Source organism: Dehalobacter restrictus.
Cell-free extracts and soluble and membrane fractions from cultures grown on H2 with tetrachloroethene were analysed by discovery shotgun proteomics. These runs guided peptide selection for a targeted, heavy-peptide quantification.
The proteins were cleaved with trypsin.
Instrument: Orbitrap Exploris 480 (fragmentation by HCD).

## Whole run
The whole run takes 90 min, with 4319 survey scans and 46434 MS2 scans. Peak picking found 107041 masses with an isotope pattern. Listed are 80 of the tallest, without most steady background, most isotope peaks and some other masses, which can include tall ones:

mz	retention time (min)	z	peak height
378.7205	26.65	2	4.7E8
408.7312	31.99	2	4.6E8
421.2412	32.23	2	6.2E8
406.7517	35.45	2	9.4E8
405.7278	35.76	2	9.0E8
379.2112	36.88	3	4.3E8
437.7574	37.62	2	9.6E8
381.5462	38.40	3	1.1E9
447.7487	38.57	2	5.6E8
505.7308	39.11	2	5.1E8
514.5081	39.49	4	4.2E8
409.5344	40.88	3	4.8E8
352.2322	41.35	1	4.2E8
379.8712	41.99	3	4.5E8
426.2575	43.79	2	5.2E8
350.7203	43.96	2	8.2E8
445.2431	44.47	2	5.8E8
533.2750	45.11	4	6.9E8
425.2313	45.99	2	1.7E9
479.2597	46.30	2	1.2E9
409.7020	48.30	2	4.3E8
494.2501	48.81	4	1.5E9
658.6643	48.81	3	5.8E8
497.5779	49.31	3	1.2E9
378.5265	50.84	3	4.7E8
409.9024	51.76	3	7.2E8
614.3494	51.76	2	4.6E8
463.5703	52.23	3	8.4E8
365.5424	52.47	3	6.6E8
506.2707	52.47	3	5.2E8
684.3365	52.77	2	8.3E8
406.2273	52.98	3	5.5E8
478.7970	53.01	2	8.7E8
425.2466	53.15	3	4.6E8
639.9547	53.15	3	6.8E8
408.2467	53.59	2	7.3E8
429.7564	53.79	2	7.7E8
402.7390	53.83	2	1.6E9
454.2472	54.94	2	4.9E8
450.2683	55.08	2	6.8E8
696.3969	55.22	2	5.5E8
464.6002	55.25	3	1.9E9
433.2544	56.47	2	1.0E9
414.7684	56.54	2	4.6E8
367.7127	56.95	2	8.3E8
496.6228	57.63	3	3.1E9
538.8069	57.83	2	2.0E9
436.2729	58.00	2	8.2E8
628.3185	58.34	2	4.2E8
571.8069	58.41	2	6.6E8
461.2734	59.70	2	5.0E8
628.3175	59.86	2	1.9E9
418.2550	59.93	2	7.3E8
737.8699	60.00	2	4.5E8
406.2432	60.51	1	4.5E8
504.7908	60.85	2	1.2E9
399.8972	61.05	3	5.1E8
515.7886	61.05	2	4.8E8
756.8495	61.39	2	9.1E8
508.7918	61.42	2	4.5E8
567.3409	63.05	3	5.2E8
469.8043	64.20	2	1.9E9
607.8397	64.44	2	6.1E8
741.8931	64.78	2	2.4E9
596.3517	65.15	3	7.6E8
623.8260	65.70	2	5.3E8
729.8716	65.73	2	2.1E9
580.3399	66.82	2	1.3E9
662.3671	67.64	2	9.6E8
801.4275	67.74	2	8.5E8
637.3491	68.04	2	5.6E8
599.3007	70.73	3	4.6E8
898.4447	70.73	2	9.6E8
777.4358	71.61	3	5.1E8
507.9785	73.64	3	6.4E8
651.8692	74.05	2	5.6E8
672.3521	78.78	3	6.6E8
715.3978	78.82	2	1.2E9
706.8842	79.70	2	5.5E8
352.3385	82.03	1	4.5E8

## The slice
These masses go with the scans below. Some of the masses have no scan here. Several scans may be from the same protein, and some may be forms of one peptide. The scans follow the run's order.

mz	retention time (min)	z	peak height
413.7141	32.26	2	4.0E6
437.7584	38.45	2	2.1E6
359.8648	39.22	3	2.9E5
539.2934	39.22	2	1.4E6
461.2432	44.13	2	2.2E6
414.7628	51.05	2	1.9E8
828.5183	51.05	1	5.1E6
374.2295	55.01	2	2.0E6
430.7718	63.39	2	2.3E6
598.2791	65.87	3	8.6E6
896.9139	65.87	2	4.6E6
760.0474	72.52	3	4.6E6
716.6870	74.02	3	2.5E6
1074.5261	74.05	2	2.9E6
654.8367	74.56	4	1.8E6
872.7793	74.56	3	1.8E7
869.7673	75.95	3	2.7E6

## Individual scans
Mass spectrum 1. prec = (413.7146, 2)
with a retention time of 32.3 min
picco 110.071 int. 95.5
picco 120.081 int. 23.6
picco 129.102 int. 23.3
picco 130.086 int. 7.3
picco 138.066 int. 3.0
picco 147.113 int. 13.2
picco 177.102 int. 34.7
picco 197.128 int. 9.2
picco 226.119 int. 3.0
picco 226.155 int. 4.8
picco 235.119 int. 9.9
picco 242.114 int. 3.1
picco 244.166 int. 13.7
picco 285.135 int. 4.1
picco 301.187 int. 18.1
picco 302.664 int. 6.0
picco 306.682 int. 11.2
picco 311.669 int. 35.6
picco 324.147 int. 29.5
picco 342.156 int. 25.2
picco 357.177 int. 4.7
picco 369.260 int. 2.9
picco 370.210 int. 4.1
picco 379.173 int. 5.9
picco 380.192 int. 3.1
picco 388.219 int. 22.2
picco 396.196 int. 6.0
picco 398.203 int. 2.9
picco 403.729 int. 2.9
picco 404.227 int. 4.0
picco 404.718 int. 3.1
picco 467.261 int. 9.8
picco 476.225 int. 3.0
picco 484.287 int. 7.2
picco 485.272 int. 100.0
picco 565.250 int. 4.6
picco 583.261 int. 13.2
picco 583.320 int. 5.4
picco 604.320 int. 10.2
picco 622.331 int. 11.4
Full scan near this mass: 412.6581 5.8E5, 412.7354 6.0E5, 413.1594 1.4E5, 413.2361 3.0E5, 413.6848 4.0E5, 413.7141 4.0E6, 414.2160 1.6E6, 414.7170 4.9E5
Match: GFHPSGPK
P(correct): 99%
From: AMMECR1 domain-containing protein (Q6EXA5)
Annotation:
147.11 → y1
244.17 → y2
301.19 → y3
388.22 → y4
485.27 → y5
622.33 → y6
311.67 → y6++
342.16 → b3
583.26 → b6
129.10 → y1-H2O
130.09 → y1-NH3
226.16 → y2-H2O
370.21 → y4-H2O
467.26 → y5-H2O
604.32 → y6-H2O
302.66 → y6-H2O++
324.15 → b3-H2O
565.25 → b6-H2O
177.10 → a2
235.12 → int HP
242.11 → int PSG
285.14 → int FH
379.17 → int HPSG
110.07 → immonium H
120.08 → immonium F

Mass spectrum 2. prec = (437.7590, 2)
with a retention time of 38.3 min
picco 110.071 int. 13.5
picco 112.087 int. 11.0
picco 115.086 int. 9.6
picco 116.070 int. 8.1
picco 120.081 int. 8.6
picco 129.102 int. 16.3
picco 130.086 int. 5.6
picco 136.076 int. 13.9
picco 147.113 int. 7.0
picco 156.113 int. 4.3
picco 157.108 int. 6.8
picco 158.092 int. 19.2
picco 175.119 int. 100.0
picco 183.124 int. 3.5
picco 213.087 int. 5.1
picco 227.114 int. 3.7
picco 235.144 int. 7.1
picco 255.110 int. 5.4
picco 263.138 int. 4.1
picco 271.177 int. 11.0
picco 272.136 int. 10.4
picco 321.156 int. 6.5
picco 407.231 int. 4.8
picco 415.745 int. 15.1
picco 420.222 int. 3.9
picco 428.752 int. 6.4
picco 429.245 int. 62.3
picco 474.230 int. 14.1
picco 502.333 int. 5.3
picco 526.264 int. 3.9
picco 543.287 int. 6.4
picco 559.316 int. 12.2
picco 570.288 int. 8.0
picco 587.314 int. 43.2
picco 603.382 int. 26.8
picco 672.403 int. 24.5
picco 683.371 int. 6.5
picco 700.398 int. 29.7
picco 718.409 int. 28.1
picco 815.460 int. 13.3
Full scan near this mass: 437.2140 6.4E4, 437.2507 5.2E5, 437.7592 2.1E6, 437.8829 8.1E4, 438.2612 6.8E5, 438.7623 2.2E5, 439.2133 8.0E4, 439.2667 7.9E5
Match: RDTTLLR
P(correct): 99%
From: AMMECR1 domain-containing protein (Q6EXA5)
Annotation:
175.12 → y1
502.33 → y4
603.38 → y5
718.41 → y6
272.14 → b2
474.23 → b4
587.31 → b5
700.40 → b6
157.11 → y1-H2O
158.09 → y1-NH3
271.18 → y2-NH3
255.11 → b2-NH3
570.29 → b5-NH3
683.37 → b6-NH3
559.32 → a5
672.40 → a6
428.75 → precursor-H2O++
429.25 → precursor-NH3++
112.09 → immonium R-NH3

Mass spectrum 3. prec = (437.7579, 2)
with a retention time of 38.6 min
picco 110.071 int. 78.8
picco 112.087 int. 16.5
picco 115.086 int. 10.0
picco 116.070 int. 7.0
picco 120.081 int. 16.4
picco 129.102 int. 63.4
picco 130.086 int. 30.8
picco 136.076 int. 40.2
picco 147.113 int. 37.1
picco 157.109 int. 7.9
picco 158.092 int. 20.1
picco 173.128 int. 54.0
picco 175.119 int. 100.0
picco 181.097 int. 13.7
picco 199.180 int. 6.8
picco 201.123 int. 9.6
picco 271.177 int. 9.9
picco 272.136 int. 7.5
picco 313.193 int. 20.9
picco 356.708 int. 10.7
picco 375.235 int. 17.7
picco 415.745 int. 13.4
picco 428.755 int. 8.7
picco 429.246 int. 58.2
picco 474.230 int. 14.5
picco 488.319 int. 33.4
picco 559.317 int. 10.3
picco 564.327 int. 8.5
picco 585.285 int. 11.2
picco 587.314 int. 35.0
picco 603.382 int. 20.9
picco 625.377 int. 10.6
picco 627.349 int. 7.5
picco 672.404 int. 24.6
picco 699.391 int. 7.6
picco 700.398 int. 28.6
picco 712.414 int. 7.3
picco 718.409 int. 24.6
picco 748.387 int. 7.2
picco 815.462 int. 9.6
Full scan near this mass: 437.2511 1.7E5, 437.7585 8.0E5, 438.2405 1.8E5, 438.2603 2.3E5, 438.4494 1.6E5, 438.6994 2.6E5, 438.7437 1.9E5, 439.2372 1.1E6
Same precursor as scan 2 and at about the same time. Recurring here: that scan's b2, b4, b5, b6, y1, y5 and y6.
Match: RDTTLLR
P(correct): 99%
From: AMMECR1 domain-containing protein (Q6EXA5)
Annotation:
175.12 → y1
603.38 → y5
718.41 → y6
272.14 → b2
474.23 → b4
587.31 → b5
700.40 → b6
157.11 → y1-H2O
158.09 → y1-NH3
271.18 → y2-NH3
559.32 → a5
672.40 → a6
428.76 → precursor-H2O++
429.25 → precursor-NH3++
112.09 → immonium R-NH3

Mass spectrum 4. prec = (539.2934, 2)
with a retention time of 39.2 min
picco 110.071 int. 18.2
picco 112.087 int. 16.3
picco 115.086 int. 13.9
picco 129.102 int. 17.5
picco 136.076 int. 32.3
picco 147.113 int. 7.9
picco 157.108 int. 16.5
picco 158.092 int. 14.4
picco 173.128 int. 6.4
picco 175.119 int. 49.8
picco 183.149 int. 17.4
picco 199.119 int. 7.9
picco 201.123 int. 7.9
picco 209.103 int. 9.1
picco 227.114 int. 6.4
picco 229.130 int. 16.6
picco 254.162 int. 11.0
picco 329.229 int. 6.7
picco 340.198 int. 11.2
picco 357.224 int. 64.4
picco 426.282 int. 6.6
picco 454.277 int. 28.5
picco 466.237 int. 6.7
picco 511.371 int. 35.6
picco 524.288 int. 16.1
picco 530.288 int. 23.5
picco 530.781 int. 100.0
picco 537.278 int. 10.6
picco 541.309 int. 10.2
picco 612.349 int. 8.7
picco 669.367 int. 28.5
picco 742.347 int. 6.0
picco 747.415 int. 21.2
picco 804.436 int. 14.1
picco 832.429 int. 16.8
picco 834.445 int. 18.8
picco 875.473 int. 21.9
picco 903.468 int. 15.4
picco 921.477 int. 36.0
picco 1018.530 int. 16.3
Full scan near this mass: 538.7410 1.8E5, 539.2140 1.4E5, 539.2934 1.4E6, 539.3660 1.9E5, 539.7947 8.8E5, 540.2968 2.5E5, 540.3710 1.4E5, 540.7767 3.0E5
Match: RSSPIAGYAR
P(correct): 99%
From: AMMECR1 domain-containing protein (Q6EXA5)
Annotation:
175.12 → y1
466.24 → y4
537.28 → y5
747.42 → y7
834.45 → y8
921.48 → y9
541.31 → b5
612.35 → b6
669.37 → b7
832.43 → b8
903.47 → b9
157.11 → y1-H2O
158.09 → y1-NH3
229.13 → y2-NH3
227.11 → b2-NH3
804.44 → a8
875.47 → a9
530.29 → precursor-H2O++
530.78 → precursor-NH3++
112.09 → immonium R-NH3
136.08 → immonium Y

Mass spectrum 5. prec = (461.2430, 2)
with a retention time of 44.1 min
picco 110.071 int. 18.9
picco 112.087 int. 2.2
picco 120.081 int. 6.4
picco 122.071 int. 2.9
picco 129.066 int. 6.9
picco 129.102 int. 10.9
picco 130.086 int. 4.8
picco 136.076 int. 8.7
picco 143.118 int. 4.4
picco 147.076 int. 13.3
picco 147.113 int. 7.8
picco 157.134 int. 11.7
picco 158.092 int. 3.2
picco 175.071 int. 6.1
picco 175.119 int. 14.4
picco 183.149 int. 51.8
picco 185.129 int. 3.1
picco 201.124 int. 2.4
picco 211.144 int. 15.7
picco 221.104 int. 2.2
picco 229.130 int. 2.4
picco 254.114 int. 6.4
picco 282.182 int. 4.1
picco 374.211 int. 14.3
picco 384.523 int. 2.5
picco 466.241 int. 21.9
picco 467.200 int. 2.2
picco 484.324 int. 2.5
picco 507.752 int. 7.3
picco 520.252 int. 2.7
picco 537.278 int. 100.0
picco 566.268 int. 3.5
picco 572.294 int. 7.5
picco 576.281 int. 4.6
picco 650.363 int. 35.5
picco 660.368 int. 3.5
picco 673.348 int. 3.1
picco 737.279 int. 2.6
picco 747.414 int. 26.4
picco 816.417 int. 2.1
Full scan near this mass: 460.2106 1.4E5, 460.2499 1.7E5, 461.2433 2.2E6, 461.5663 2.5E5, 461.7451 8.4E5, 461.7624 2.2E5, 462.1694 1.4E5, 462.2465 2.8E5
Compared with scan 4, this peptide measures about 156.10 Da lighter. The peaks in common include that scan's y1, y4, y5 and y7.
Match: SSPIAGYAR
P(correct): 99%
From: AMMECR1 domain-containing protein (Q6EXA5)
Annotation:
175.12 → y1
466.24 → y4
537.28 → y5
650.36 → y6
747.41 → y7
374.21 → y7++
175.07 → b2
158.09 → y1-NH3
229.13 → y2-NH3
520.25 → y5-NH3
254.11 → b3-H2O
147.08 → a2
129.07 → int AG
157.13 → int IA-CO
183.15 → int PI-CO
185.13 → int IA
211.14 → int PI
282.18 → int PIA
112.09 → immonium R-NH3
136.08 → immonium Y

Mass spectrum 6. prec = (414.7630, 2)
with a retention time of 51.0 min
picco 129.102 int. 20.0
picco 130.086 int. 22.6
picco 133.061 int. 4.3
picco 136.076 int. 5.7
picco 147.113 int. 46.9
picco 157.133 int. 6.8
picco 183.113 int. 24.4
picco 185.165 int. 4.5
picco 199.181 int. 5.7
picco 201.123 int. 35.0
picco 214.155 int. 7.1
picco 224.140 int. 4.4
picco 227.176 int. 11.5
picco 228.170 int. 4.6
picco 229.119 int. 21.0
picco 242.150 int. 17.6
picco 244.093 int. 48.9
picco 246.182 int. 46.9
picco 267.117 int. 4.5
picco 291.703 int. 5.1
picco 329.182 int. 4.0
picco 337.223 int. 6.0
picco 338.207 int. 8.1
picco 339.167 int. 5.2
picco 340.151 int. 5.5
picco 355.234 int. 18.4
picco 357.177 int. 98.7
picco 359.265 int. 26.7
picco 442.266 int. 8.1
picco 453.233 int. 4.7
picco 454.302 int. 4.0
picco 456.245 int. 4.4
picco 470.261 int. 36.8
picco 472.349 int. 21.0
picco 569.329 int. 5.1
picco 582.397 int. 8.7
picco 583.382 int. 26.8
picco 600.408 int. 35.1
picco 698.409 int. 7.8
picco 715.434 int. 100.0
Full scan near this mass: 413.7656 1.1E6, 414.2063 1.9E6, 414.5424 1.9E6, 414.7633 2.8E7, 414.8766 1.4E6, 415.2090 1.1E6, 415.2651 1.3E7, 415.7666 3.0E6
Match: LDQLIVK
P(correct): 95%
From: AMMECR1 domain-containing protein (Q6EXA5)
Annotation:
147.11 → y1
246.18 → y2
359.27 → y3
472.35 → y4
600.41 → y5
715.43 → y6
229.12 → b2
357.18 → b3
470.26 → b4
129.10 → y1-H2O
130.09 → y1-NH3
228.17 → y2-H2O
583.38 → y5-NH3
698.41 → y6-NH3
339.17 → b3-H2O
340.15 → b3-NH3
453.23 → b4-NH3
201.12 → a2
329.18 → a3
442.27 → a4
199.18 → int LI-CO
214.16 → int QL-CO
227.18 → int LI
242.15 → int QL
244.09 → int DQ
355.23 → int QLI
454.30 → int QLIV

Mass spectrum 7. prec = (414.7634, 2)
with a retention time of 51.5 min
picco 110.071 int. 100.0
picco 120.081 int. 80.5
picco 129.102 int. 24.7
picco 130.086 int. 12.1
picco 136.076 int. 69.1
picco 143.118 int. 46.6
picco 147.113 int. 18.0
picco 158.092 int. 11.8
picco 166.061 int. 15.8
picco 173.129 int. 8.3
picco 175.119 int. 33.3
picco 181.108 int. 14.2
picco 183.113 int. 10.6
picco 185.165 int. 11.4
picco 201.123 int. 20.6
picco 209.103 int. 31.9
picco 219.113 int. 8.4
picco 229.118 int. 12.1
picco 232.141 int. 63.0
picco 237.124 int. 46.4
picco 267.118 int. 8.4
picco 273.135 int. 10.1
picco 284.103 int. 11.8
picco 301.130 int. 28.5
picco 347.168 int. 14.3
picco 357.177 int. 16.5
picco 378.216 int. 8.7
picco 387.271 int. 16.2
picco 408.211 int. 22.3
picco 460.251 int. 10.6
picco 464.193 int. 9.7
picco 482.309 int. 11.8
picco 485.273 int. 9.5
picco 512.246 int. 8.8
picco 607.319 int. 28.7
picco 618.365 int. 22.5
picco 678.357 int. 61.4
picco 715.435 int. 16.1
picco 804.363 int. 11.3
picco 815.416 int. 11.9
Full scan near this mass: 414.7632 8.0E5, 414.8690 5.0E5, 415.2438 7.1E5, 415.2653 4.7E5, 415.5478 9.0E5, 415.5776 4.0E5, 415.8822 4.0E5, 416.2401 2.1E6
Match: LDQLIVK
P(correct): 45%
From: AMMECR1 domain-containing protein (Q6EXA5), if the peptide is right
Annotation:
147.11 → y1
715.44 → y6
229.12 → b2
357.18 → b3
129.10 → y1-H2O
130.09 → y1-NH3
201.12 → a2

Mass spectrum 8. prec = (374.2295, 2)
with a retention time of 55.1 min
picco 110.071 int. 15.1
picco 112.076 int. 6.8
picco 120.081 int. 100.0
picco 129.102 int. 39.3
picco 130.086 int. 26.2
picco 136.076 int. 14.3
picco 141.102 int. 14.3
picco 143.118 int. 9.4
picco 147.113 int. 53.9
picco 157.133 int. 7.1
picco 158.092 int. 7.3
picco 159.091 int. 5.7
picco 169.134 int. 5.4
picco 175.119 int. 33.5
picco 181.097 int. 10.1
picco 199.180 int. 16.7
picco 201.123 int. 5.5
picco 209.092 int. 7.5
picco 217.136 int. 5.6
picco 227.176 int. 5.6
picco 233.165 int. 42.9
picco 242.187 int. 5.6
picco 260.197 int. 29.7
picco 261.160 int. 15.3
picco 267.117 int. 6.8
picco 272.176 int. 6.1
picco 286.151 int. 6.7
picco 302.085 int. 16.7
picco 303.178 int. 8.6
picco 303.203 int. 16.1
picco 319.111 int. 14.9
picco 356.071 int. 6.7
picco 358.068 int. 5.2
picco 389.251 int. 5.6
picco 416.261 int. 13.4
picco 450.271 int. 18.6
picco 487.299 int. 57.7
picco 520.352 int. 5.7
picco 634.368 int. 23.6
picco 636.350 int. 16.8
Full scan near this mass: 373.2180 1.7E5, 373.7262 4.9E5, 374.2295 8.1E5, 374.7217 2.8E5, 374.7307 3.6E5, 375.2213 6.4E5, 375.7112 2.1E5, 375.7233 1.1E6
Match: LFALGAR
P(correct): 99%
From: AMMECR1 domain-containing protein (Q6EXA5)
Annotation:
175.12 → y1
303.18 → y3
416.26 → y4
487.30 → y5
634.37 → y6
261.16 → b2
158.09 → y1-NH3
286.15 → y3-NH3
233.17 → a2
120.08 → immonium F

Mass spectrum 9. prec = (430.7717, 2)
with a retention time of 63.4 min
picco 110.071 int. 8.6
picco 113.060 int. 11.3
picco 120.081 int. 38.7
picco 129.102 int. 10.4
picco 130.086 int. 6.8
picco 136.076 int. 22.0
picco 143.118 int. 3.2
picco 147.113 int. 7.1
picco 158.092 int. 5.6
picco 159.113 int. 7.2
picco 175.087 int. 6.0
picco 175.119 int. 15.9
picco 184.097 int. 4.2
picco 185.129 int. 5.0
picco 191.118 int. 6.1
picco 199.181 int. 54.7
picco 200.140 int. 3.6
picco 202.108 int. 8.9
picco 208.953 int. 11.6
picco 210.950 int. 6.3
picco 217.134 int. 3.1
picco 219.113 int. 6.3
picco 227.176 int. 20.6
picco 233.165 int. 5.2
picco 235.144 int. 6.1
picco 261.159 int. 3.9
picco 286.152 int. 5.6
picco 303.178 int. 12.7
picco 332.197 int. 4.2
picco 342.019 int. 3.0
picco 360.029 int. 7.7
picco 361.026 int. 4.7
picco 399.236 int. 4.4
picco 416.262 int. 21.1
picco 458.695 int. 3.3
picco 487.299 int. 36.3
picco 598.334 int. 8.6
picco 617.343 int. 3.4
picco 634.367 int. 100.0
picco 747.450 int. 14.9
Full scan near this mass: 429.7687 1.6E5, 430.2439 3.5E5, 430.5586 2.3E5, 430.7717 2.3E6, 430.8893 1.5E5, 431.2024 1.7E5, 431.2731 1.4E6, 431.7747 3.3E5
Against scan 8, the neutral mass is about 113.08 Da heavier. Recurring here: that scan's y1, y3, y4, y5 and y6.
Match: LLFALGAR
P(correct): 99%
From: AMMECR1 domain-containing protein (Q6EXA5)
Annotation:
175.12 → y1
303.18 → y3
416.26 → y4
487.30 → y5
634.37 → y6
747.45 → y7
227.18 → b2
158.09 → y1-NH3
286.15 → y3-NH3
399.24 → y4-NH3
617.34 → y6-NH3
199.18 → a2
185.13 → int AL
191.12 → int FA-CO
219.11 → int FA
233.17 → int LF-CO
261.16 → int LF
332.20 → int LFA
120.08 → immonium F

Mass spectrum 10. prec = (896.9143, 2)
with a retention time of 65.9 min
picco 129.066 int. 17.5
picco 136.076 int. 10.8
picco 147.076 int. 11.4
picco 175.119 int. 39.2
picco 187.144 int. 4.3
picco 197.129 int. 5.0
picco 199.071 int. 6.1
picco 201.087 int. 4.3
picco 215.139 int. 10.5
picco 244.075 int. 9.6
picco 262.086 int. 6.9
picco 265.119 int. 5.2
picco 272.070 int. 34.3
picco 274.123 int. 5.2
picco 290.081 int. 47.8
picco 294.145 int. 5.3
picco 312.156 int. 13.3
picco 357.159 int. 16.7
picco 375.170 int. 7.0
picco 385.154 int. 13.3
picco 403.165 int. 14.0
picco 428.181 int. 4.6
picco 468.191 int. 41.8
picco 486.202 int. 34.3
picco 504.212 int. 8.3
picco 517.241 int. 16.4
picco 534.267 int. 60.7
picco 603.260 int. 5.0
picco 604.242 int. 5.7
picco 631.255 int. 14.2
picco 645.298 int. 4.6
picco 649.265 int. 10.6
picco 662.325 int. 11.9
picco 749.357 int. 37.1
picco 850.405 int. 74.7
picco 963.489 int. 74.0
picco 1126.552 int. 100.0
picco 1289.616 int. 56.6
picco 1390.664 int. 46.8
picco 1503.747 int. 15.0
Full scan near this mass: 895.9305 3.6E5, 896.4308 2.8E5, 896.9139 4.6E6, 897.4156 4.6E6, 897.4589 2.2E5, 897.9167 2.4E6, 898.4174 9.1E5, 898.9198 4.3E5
Match: EC[Carbamidomethyl]LTYYLTSQPFDR
P(correct): 99%
From: AMMECR1 domain-containing protein (Q6EXA5)
Annotation:
175.12 → y1
534.27 → y4
662.33 → y5
749.36 → y6
850.41 → y7
963.49 → y8
1126.55 → y9
1289.62 → y10
1390.66 → y11
1503.75 → y12
290.08 → b2
403.17 → b3
504.21 → b4
517.24 → y4-NH3
645.30 → y5-NH3
272.07 → b2-H2O
385.15 → b3-H2O
486.20 → b4-H2O
649.27 → b5-H2O
262.09 → a2
375.17 → a3
187.14 → int LT-CO
197.13 → int LT-H2O
215.14 → int LT
265.12 → int TY
274.12 → int C[Carbamidomethyl]L
428.18 → int TYY
136.08 → immonium Y

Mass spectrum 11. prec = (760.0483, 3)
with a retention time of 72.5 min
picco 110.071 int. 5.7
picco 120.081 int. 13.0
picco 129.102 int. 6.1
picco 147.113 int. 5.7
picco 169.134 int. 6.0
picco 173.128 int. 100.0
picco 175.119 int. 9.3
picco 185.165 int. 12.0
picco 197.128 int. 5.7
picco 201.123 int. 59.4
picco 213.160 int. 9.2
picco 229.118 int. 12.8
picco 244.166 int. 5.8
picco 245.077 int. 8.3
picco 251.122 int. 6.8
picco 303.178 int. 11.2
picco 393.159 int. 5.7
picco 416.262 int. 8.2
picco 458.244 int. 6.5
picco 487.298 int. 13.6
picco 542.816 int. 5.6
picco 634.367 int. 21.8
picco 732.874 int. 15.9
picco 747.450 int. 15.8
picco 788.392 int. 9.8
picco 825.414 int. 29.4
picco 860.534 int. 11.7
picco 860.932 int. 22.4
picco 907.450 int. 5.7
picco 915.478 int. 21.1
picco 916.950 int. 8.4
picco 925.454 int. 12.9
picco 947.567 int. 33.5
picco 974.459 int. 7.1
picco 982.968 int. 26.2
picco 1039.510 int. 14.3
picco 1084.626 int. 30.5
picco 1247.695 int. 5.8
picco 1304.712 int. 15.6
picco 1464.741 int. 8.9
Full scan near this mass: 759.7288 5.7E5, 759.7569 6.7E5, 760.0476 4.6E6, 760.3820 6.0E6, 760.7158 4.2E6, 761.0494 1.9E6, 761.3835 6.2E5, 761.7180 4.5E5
Against scan 9, this peptide measures about 1417.59 Da heavier. Recurring here: scan 9's y1, y3, y4, y5, y6 and y7.
Match: SLLDEAGQC[Carbamidomethyl]GYHSLLFALGAR
P(correct): 99%
From: AMMECR1 domain-containing protein (Q6EXA5)
Annotation:
175.12 → y1
303.18 → y3
416.26 → y4
487.30 → y5
634.37 → y6
747.45 → y7
860.53 → y8
947.57 → y9
1084.63 → y10
542.82 → y10++
1247.70 → y11
1304.71 → y12
1464.74 → y13
732.87 → y13++
825.41 → y15++
860.93 → y16++
925.45 → y17++
982.97 → y18++
1039.51 → y19++
201.12 → b2
788.39 → y14-NH3++
974.46 → y18-NH3++
173.13 → a2
229.12 → int LD
245.08 → int DE
110.07 → immonium H
120.08 → immonium F

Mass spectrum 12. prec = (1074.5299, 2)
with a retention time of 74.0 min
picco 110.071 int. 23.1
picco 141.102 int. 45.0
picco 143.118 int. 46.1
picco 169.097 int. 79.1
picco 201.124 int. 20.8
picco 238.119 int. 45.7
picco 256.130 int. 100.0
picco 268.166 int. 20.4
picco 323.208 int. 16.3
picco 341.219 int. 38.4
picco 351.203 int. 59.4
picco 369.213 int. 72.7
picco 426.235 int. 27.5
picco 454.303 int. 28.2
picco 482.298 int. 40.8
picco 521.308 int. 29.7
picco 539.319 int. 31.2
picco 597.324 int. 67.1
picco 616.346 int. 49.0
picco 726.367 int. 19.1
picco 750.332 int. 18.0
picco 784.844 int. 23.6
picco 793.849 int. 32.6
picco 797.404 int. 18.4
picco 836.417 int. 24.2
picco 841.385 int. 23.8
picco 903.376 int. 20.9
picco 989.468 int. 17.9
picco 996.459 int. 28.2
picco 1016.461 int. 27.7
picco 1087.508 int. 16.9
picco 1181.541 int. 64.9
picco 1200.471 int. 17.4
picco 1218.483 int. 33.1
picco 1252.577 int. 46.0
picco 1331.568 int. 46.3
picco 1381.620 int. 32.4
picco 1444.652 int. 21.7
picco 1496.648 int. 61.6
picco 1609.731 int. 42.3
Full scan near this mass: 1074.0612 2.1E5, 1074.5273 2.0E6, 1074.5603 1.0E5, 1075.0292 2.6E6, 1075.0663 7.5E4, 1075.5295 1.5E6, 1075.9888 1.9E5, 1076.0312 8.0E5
Match: GIPASLLDEAGQC[Carbamidomethyl]GYHSLLF
P(correct): 99%
From: AMMECR1 domain-containing protein (Q6EXA5)
Annotation:
616.35 → y5
996.46 → y8
1181.54 → y10
1252.58 → y11
1381.62 → y12
1496.65 → y13
1609.73 → y14
989.47 → y18++
268.17 → b3
426.24 → b5
539.32 → b6
521.31 → b6-H2O
143.12 → a2
238.12 → int PAS-H2O
256.13 → int PAS
369.21 → int IPAS
482.30 → int PASLL
597.32 → int PASLLD
110.07 → immonium H

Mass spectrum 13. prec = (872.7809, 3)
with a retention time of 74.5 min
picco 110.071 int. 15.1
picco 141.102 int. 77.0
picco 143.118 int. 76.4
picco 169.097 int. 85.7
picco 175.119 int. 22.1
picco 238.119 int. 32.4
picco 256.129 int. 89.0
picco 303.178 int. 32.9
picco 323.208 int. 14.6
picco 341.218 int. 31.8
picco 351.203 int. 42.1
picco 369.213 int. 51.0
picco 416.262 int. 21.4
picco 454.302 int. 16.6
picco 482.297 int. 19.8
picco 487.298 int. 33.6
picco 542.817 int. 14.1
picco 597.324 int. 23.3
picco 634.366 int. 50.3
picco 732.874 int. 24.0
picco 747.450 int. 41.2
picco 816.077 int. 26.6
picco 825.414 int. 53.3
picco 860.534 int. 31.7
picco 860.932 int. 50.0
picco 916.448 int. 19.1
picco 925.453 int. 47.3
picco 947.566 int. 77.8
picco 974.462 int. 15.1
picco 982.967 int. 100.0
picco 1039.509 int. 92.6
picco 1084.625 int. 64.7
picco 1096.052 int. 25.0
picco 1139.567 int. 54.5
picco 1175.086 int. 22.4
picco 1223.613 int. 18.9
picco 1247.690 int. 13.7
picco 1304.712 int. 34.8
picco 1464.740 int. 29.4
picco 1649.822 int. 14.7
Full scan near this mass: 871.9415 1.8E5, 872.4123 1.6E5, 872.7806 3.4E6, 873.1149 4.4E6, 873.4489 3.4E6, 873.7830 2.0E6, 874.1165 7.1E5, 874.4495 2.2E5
Against scan 11, this peptide measures about 338.20 Da heavier. The peaks in common include that scan's y12, y13, y13++, y15++, y16++, y17++, y18++ and y19++.
Match: GIPASLLDEAGQC[Carbamidomethyl]GYHSLLFALGAR
P(correct): 99%
From: AMMECR1 domain-containing protein (Q6EXA5)
Annotation:
175.12 → y1
303.18 → y3
416.26 → y4
487.30 → y5
634.37 → y6
747.45 → y7
860.53 → y8
947.57 → y9
1084.63 → y10
542.82 → y10++
1247.69 → y11
1304.71 → y12
1464.74 → y13
732.87 → y13++
1649.82 → y15
825.41 → y15++
860.93 → y16++
925.45 → y17++
982.97 → y18++
1039.51 → y19++
1096.05 → y20++
1139.57 → y21++
1175.09 → y22++
1223.61 → y23++
816.08 → y23+++
916.45 → y17-H2O++
974.46 → y18-NH3++
143.12 → a2
141.10 → int PA-CO
169.10 → int PA
238.12 → int PAS-H2O
256.13 → int PAS
369.21 → int IPAS
482.30 → int PASLL
597.32 → int PASLLD
110.07 → immonium H

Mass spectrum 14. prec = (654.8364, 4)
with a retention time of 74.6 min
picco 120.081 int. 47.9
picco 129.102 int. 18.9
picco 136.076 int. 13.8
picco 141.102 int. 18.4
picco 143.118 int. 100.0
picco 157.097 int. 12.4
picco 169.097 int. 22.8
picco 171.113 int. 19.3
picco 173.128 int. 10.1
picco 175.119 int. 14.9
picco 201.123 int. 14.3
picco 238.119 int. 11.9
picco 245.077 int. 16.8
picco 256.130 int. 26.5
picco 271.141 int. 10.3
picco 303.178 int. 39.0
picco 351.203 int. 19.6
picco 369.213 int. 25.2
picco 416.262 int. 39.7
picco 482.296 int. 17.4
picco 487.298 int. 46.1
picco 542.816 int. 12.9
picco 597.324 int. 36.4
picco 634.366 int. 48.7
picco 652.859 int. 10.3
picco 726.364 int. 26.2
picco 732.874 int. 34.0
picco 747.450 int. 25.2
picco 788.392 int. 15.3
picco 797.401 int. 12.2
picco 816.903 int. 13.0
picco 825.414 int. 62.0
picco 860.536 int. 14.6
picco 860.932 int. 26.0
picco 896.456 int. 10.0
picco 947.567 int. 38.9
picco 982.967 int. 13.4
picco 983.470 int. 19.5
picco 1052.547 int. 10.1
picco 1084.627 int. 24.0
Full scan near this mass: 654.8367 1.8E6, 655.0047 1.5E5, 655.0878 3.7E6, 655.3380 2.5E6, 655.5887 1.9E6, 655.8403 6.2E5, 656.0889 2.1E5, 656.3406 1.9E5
The same neutral mass as scan 13, in a different charge state and at about the same time. Shared peaks include that scan's y8, y9, y10, y10++, y13++, y15++, y16++ and y18++.
Match: GIPASLLDEAGQC[Carbamidomethyl]GYHSLLFALGAR
P(correct): 99%
From: AMMECR1 domain-containing protein (Q6EXA5)
Annotation:
175.12 → y1
303.18 → y3
416.26 → y4
487.30 → y5
634.37 → y6
747.45 → y7
860.54 → y8
947.57 → y9
1084.63 → y10
542.82 → y10++
652.86 → y12++
732.87 → y13++
825.41 → y15++
860.93 → y16++
982.97 → y18++
171.11 → b2
788.39 → y14-NH3++
816.90 → y15-NH3++
983.47 → b19-NH3++
143.12 → a2
141.10 → int PA-CO
169.10 → int PA
173.13 → int SL-CO
201.12 → int SL
238.12 → int PAS-H2O
245.08 → int DE
256.13 → int PAS
369.21 → int IPAS
482.30 → int PASLL
597.32 → int PASLLD
120.08 → immonium F
136.08 → immonium Y

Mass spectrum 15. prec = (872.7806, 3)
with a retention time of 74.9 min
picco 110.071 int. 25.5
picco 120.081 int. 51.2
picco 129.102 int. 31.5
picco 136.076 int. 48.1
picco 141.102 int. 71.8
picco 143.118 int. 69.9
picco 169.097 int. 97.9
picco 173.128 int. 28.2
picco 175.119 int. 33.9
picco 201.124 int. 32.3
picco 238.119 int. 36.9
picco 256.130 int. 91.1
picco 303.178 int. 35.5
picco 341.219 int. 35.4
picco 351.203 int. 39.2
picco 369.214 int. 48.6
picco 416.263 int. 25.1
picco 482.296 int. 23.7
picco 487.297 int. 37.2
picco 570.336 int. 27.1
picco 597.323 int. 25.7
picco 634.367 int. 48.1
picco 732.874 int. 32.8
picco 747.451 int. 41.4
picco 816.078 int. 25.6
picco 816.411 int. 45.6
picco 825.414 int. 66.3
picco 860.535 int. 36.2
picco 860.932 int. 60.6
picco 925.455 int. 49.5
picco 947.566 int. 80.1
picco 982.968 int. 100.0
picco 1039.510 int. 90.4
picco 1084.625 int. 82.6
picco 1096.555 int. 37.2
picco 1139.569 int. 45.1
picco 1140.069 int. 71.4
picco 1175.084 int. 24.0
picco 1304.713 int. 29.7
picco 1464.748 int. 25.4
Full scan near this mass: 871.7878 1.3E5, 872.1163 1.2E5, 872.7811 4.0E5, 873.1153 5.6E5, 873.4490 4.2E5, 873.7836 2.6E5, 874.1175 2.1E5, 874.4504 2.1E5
Same precursor as scan 13 and at about the same time. Shared peaks include scan 13's y15++, y16++, y17++, y18++, y19++, y21++, y22++ and y23+++.
Match: GIPASLLDEAGQC[Carbamidomethyl]GYHSLLFALGAR
P(correct): 99%
From: AMMECR1 domain-containing protein (Q6EXA5)
Annotation:
175.12 → y1
303.18 → y3
416.26 → y4
487.30 → y5
634.37 → y6
747.45 → y7
860.54 → y8
947.57 → y9
1084.63 → y10
1304.71 → y12
1464.75 → y13
732.87 → y13++
825.41 → y15++
860.93 → y16++
925.46 → y17++
982.97 → y18++
1039.51 → y19++
1139.57 → y21++
1175.08 → y22++
816.08 → y23+++
816.41 → y15-H2O++
143.12 → a2
141.10 → int PA-CO
169.10 → int PA
173.13 → int SL-CO
201.12 → int SL
238.12 → int PAS-H2O
256.13 → int PAS
369.21 → int IPAS
482.30 → int PASLL
597.32 → int PASLLD
110.07 → immonium H
120.08 → immonium F
136.08 → immonium Y
1140.07 → y21++ 13C

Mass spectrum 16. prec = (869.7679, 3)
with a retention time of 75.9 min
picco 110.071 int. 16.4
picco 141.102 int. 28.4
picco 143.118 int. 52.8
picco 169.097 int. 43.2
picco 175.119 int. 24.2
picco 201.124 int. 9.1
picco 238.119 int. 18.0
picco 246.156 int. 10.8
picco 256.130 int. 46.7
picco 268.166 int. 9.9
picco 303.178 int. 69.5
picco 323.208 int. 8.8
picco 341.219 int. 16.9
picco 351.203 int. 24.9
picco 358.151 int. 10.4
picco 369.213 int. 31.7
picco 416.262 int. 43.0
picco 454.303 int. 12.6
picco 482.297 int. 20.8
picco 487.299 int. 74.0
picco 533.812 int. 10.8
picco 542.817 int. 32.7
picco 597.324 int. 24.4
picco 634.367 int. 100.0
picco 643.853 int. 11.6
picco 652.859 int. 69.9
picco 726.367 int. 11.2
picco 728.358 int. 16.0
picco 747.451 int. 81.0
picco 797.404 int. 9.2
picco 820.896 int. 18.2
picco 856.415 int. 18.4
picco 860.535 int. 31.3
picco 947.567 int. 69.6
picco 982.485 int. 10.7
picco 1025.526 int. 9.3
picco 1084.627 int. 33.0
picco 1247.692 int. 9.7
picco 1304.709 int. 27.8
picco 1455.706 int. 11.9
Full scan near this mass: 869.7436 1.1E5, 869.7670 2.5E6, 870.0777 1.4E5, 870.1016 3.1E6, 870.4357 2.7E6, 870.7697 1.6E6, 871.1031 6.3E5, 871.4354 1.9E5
Relative to scan 14, this peptide measures about 9.03 Da lighter. The peaks in common include that scan's y5, y6, y7, y8, y9, y10, y10++ and y12++. Shifted by that mass, divided by the ion's charge: scan 14's y13++ to 728.36, y15++ to 820.90, y16++ to 856.42.
Match: GIPASLLDEAGQC[Trioxidation]GYHSLLFALGAR
P(correct): 90%
From: AMMECR1 domain-containing protein (Q6EXA5)
Annotation:
175.12 → y1
246.16 → y2
303.18 → y3
416.26 → y4
487.30 → y5
634.37 → y6
747.45 → y7
860.54 → y8
947.57 → y9
1084.63 → y10
542.82 → y10++
1247.69 → y11
1304.71 → y12
652.86 → y12++
1455.71 → y13
728.36 → y13++
820.90 → y15++
856.42 → y16++
268.17 → b3
533.81 → y10-H2O++
643.85 → y12-H2O++
143.12 → a2
141.10 → int PA-CO
169.10 → int PA
201.12 → int SL
238.12 → int PAS-H2O
256.13 → int PAS
358.15 → int GYH
369.21 → int IPAS
482.30 → int PASLL
597.32 → int PASLLD
110.07 → immonium H

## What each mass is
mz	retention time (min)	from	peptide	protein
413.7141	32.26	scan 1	GFHPSGPK	AMMECR1 domain-containing protein (Q6EXA5)
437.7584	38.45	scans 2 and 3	RDTTLLR	AMMECR1 domain-containing protein (Q6EXA5)
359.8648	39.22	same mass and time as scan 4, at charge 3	RSSPIAGYAR	AMMECR1 domain-containing protein (Q6EXA5)
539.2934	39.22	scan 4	RSSPIAGYAR	AMMECR1 domain-containing protein (Q6EXA5)
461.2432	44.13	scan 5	SSPIAGYAR	AMMECR1 domain-containing protein (Q6EXA5)
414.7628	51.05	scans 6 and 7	LDQLIVK	AMMECR1 domain-containing protein (Q6EXA5)
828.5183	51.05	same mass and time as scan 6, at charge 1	LDQLIVK	AMMECR1 domain-containing protein (Q6EXA5)
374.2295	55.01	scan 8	LFALGAR	AMMECR1 domain-containing protein (Q6EXA5)
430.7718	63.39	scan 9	LLFALGAR	AMMECR1 domain-containing protein (Q6EXA5)
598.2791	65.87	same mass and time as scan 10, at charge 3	EC[Carbamidomethyl]LTYYLTSQPFDR	AMMECR1 domain-containing protein (Q6EXA5)
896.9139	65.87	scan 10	EC[Carbamidomethyl]LTYYLTSQPFDR	AMMECR1 domain-containing protein (Q6EXA5)
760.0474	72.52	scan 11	SLLDEAGQC[Carbamidomethyl]GYHSLLFALGAR	AMMECR1 domain-containing protein (Q6EXA5)
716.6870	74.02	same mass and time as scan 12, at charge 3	GIPASLLDEAGQC[Carbamidomethyl]GYHSLLF	AMMECR1 domain-containing protein (Q6EXA5)
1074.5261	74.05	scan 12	GIPASLLDEAGQC[Carbamidomethyl]GYHSLLF	AMMECR1 domain-containing protein (Q6EXA5)
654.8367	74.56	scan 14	GIPASLLDEAGQC[Carbamidomethyl]GYHSLLFALGAR	AMMECR1 domain-containing protein (Q6EXA5)
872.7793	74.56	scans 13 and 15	GIPASLLDEAGQC[Carbamidomethyl]GYHSLLFALGAR	AMMECR1 domain-containing protein (Q6EXA5)
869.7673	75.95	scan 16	GIPASLLDEAGQC[Trioxidation]GYHSLLFALGAR	AMMECR1 domain-containing protein (Q6EXA5)

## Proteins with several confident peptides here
- Scans 1, 2, 3, 4, 5, 6, 8, 9, 10, 11, 12, 13, 14, 15 and 16: 11 peptides of AMMECR1 domain-containing protein (Q6EXA5). These scans cover residues 178-192, 196-227 and 251-274 of its 420 residues. Scan 7 may belong here too.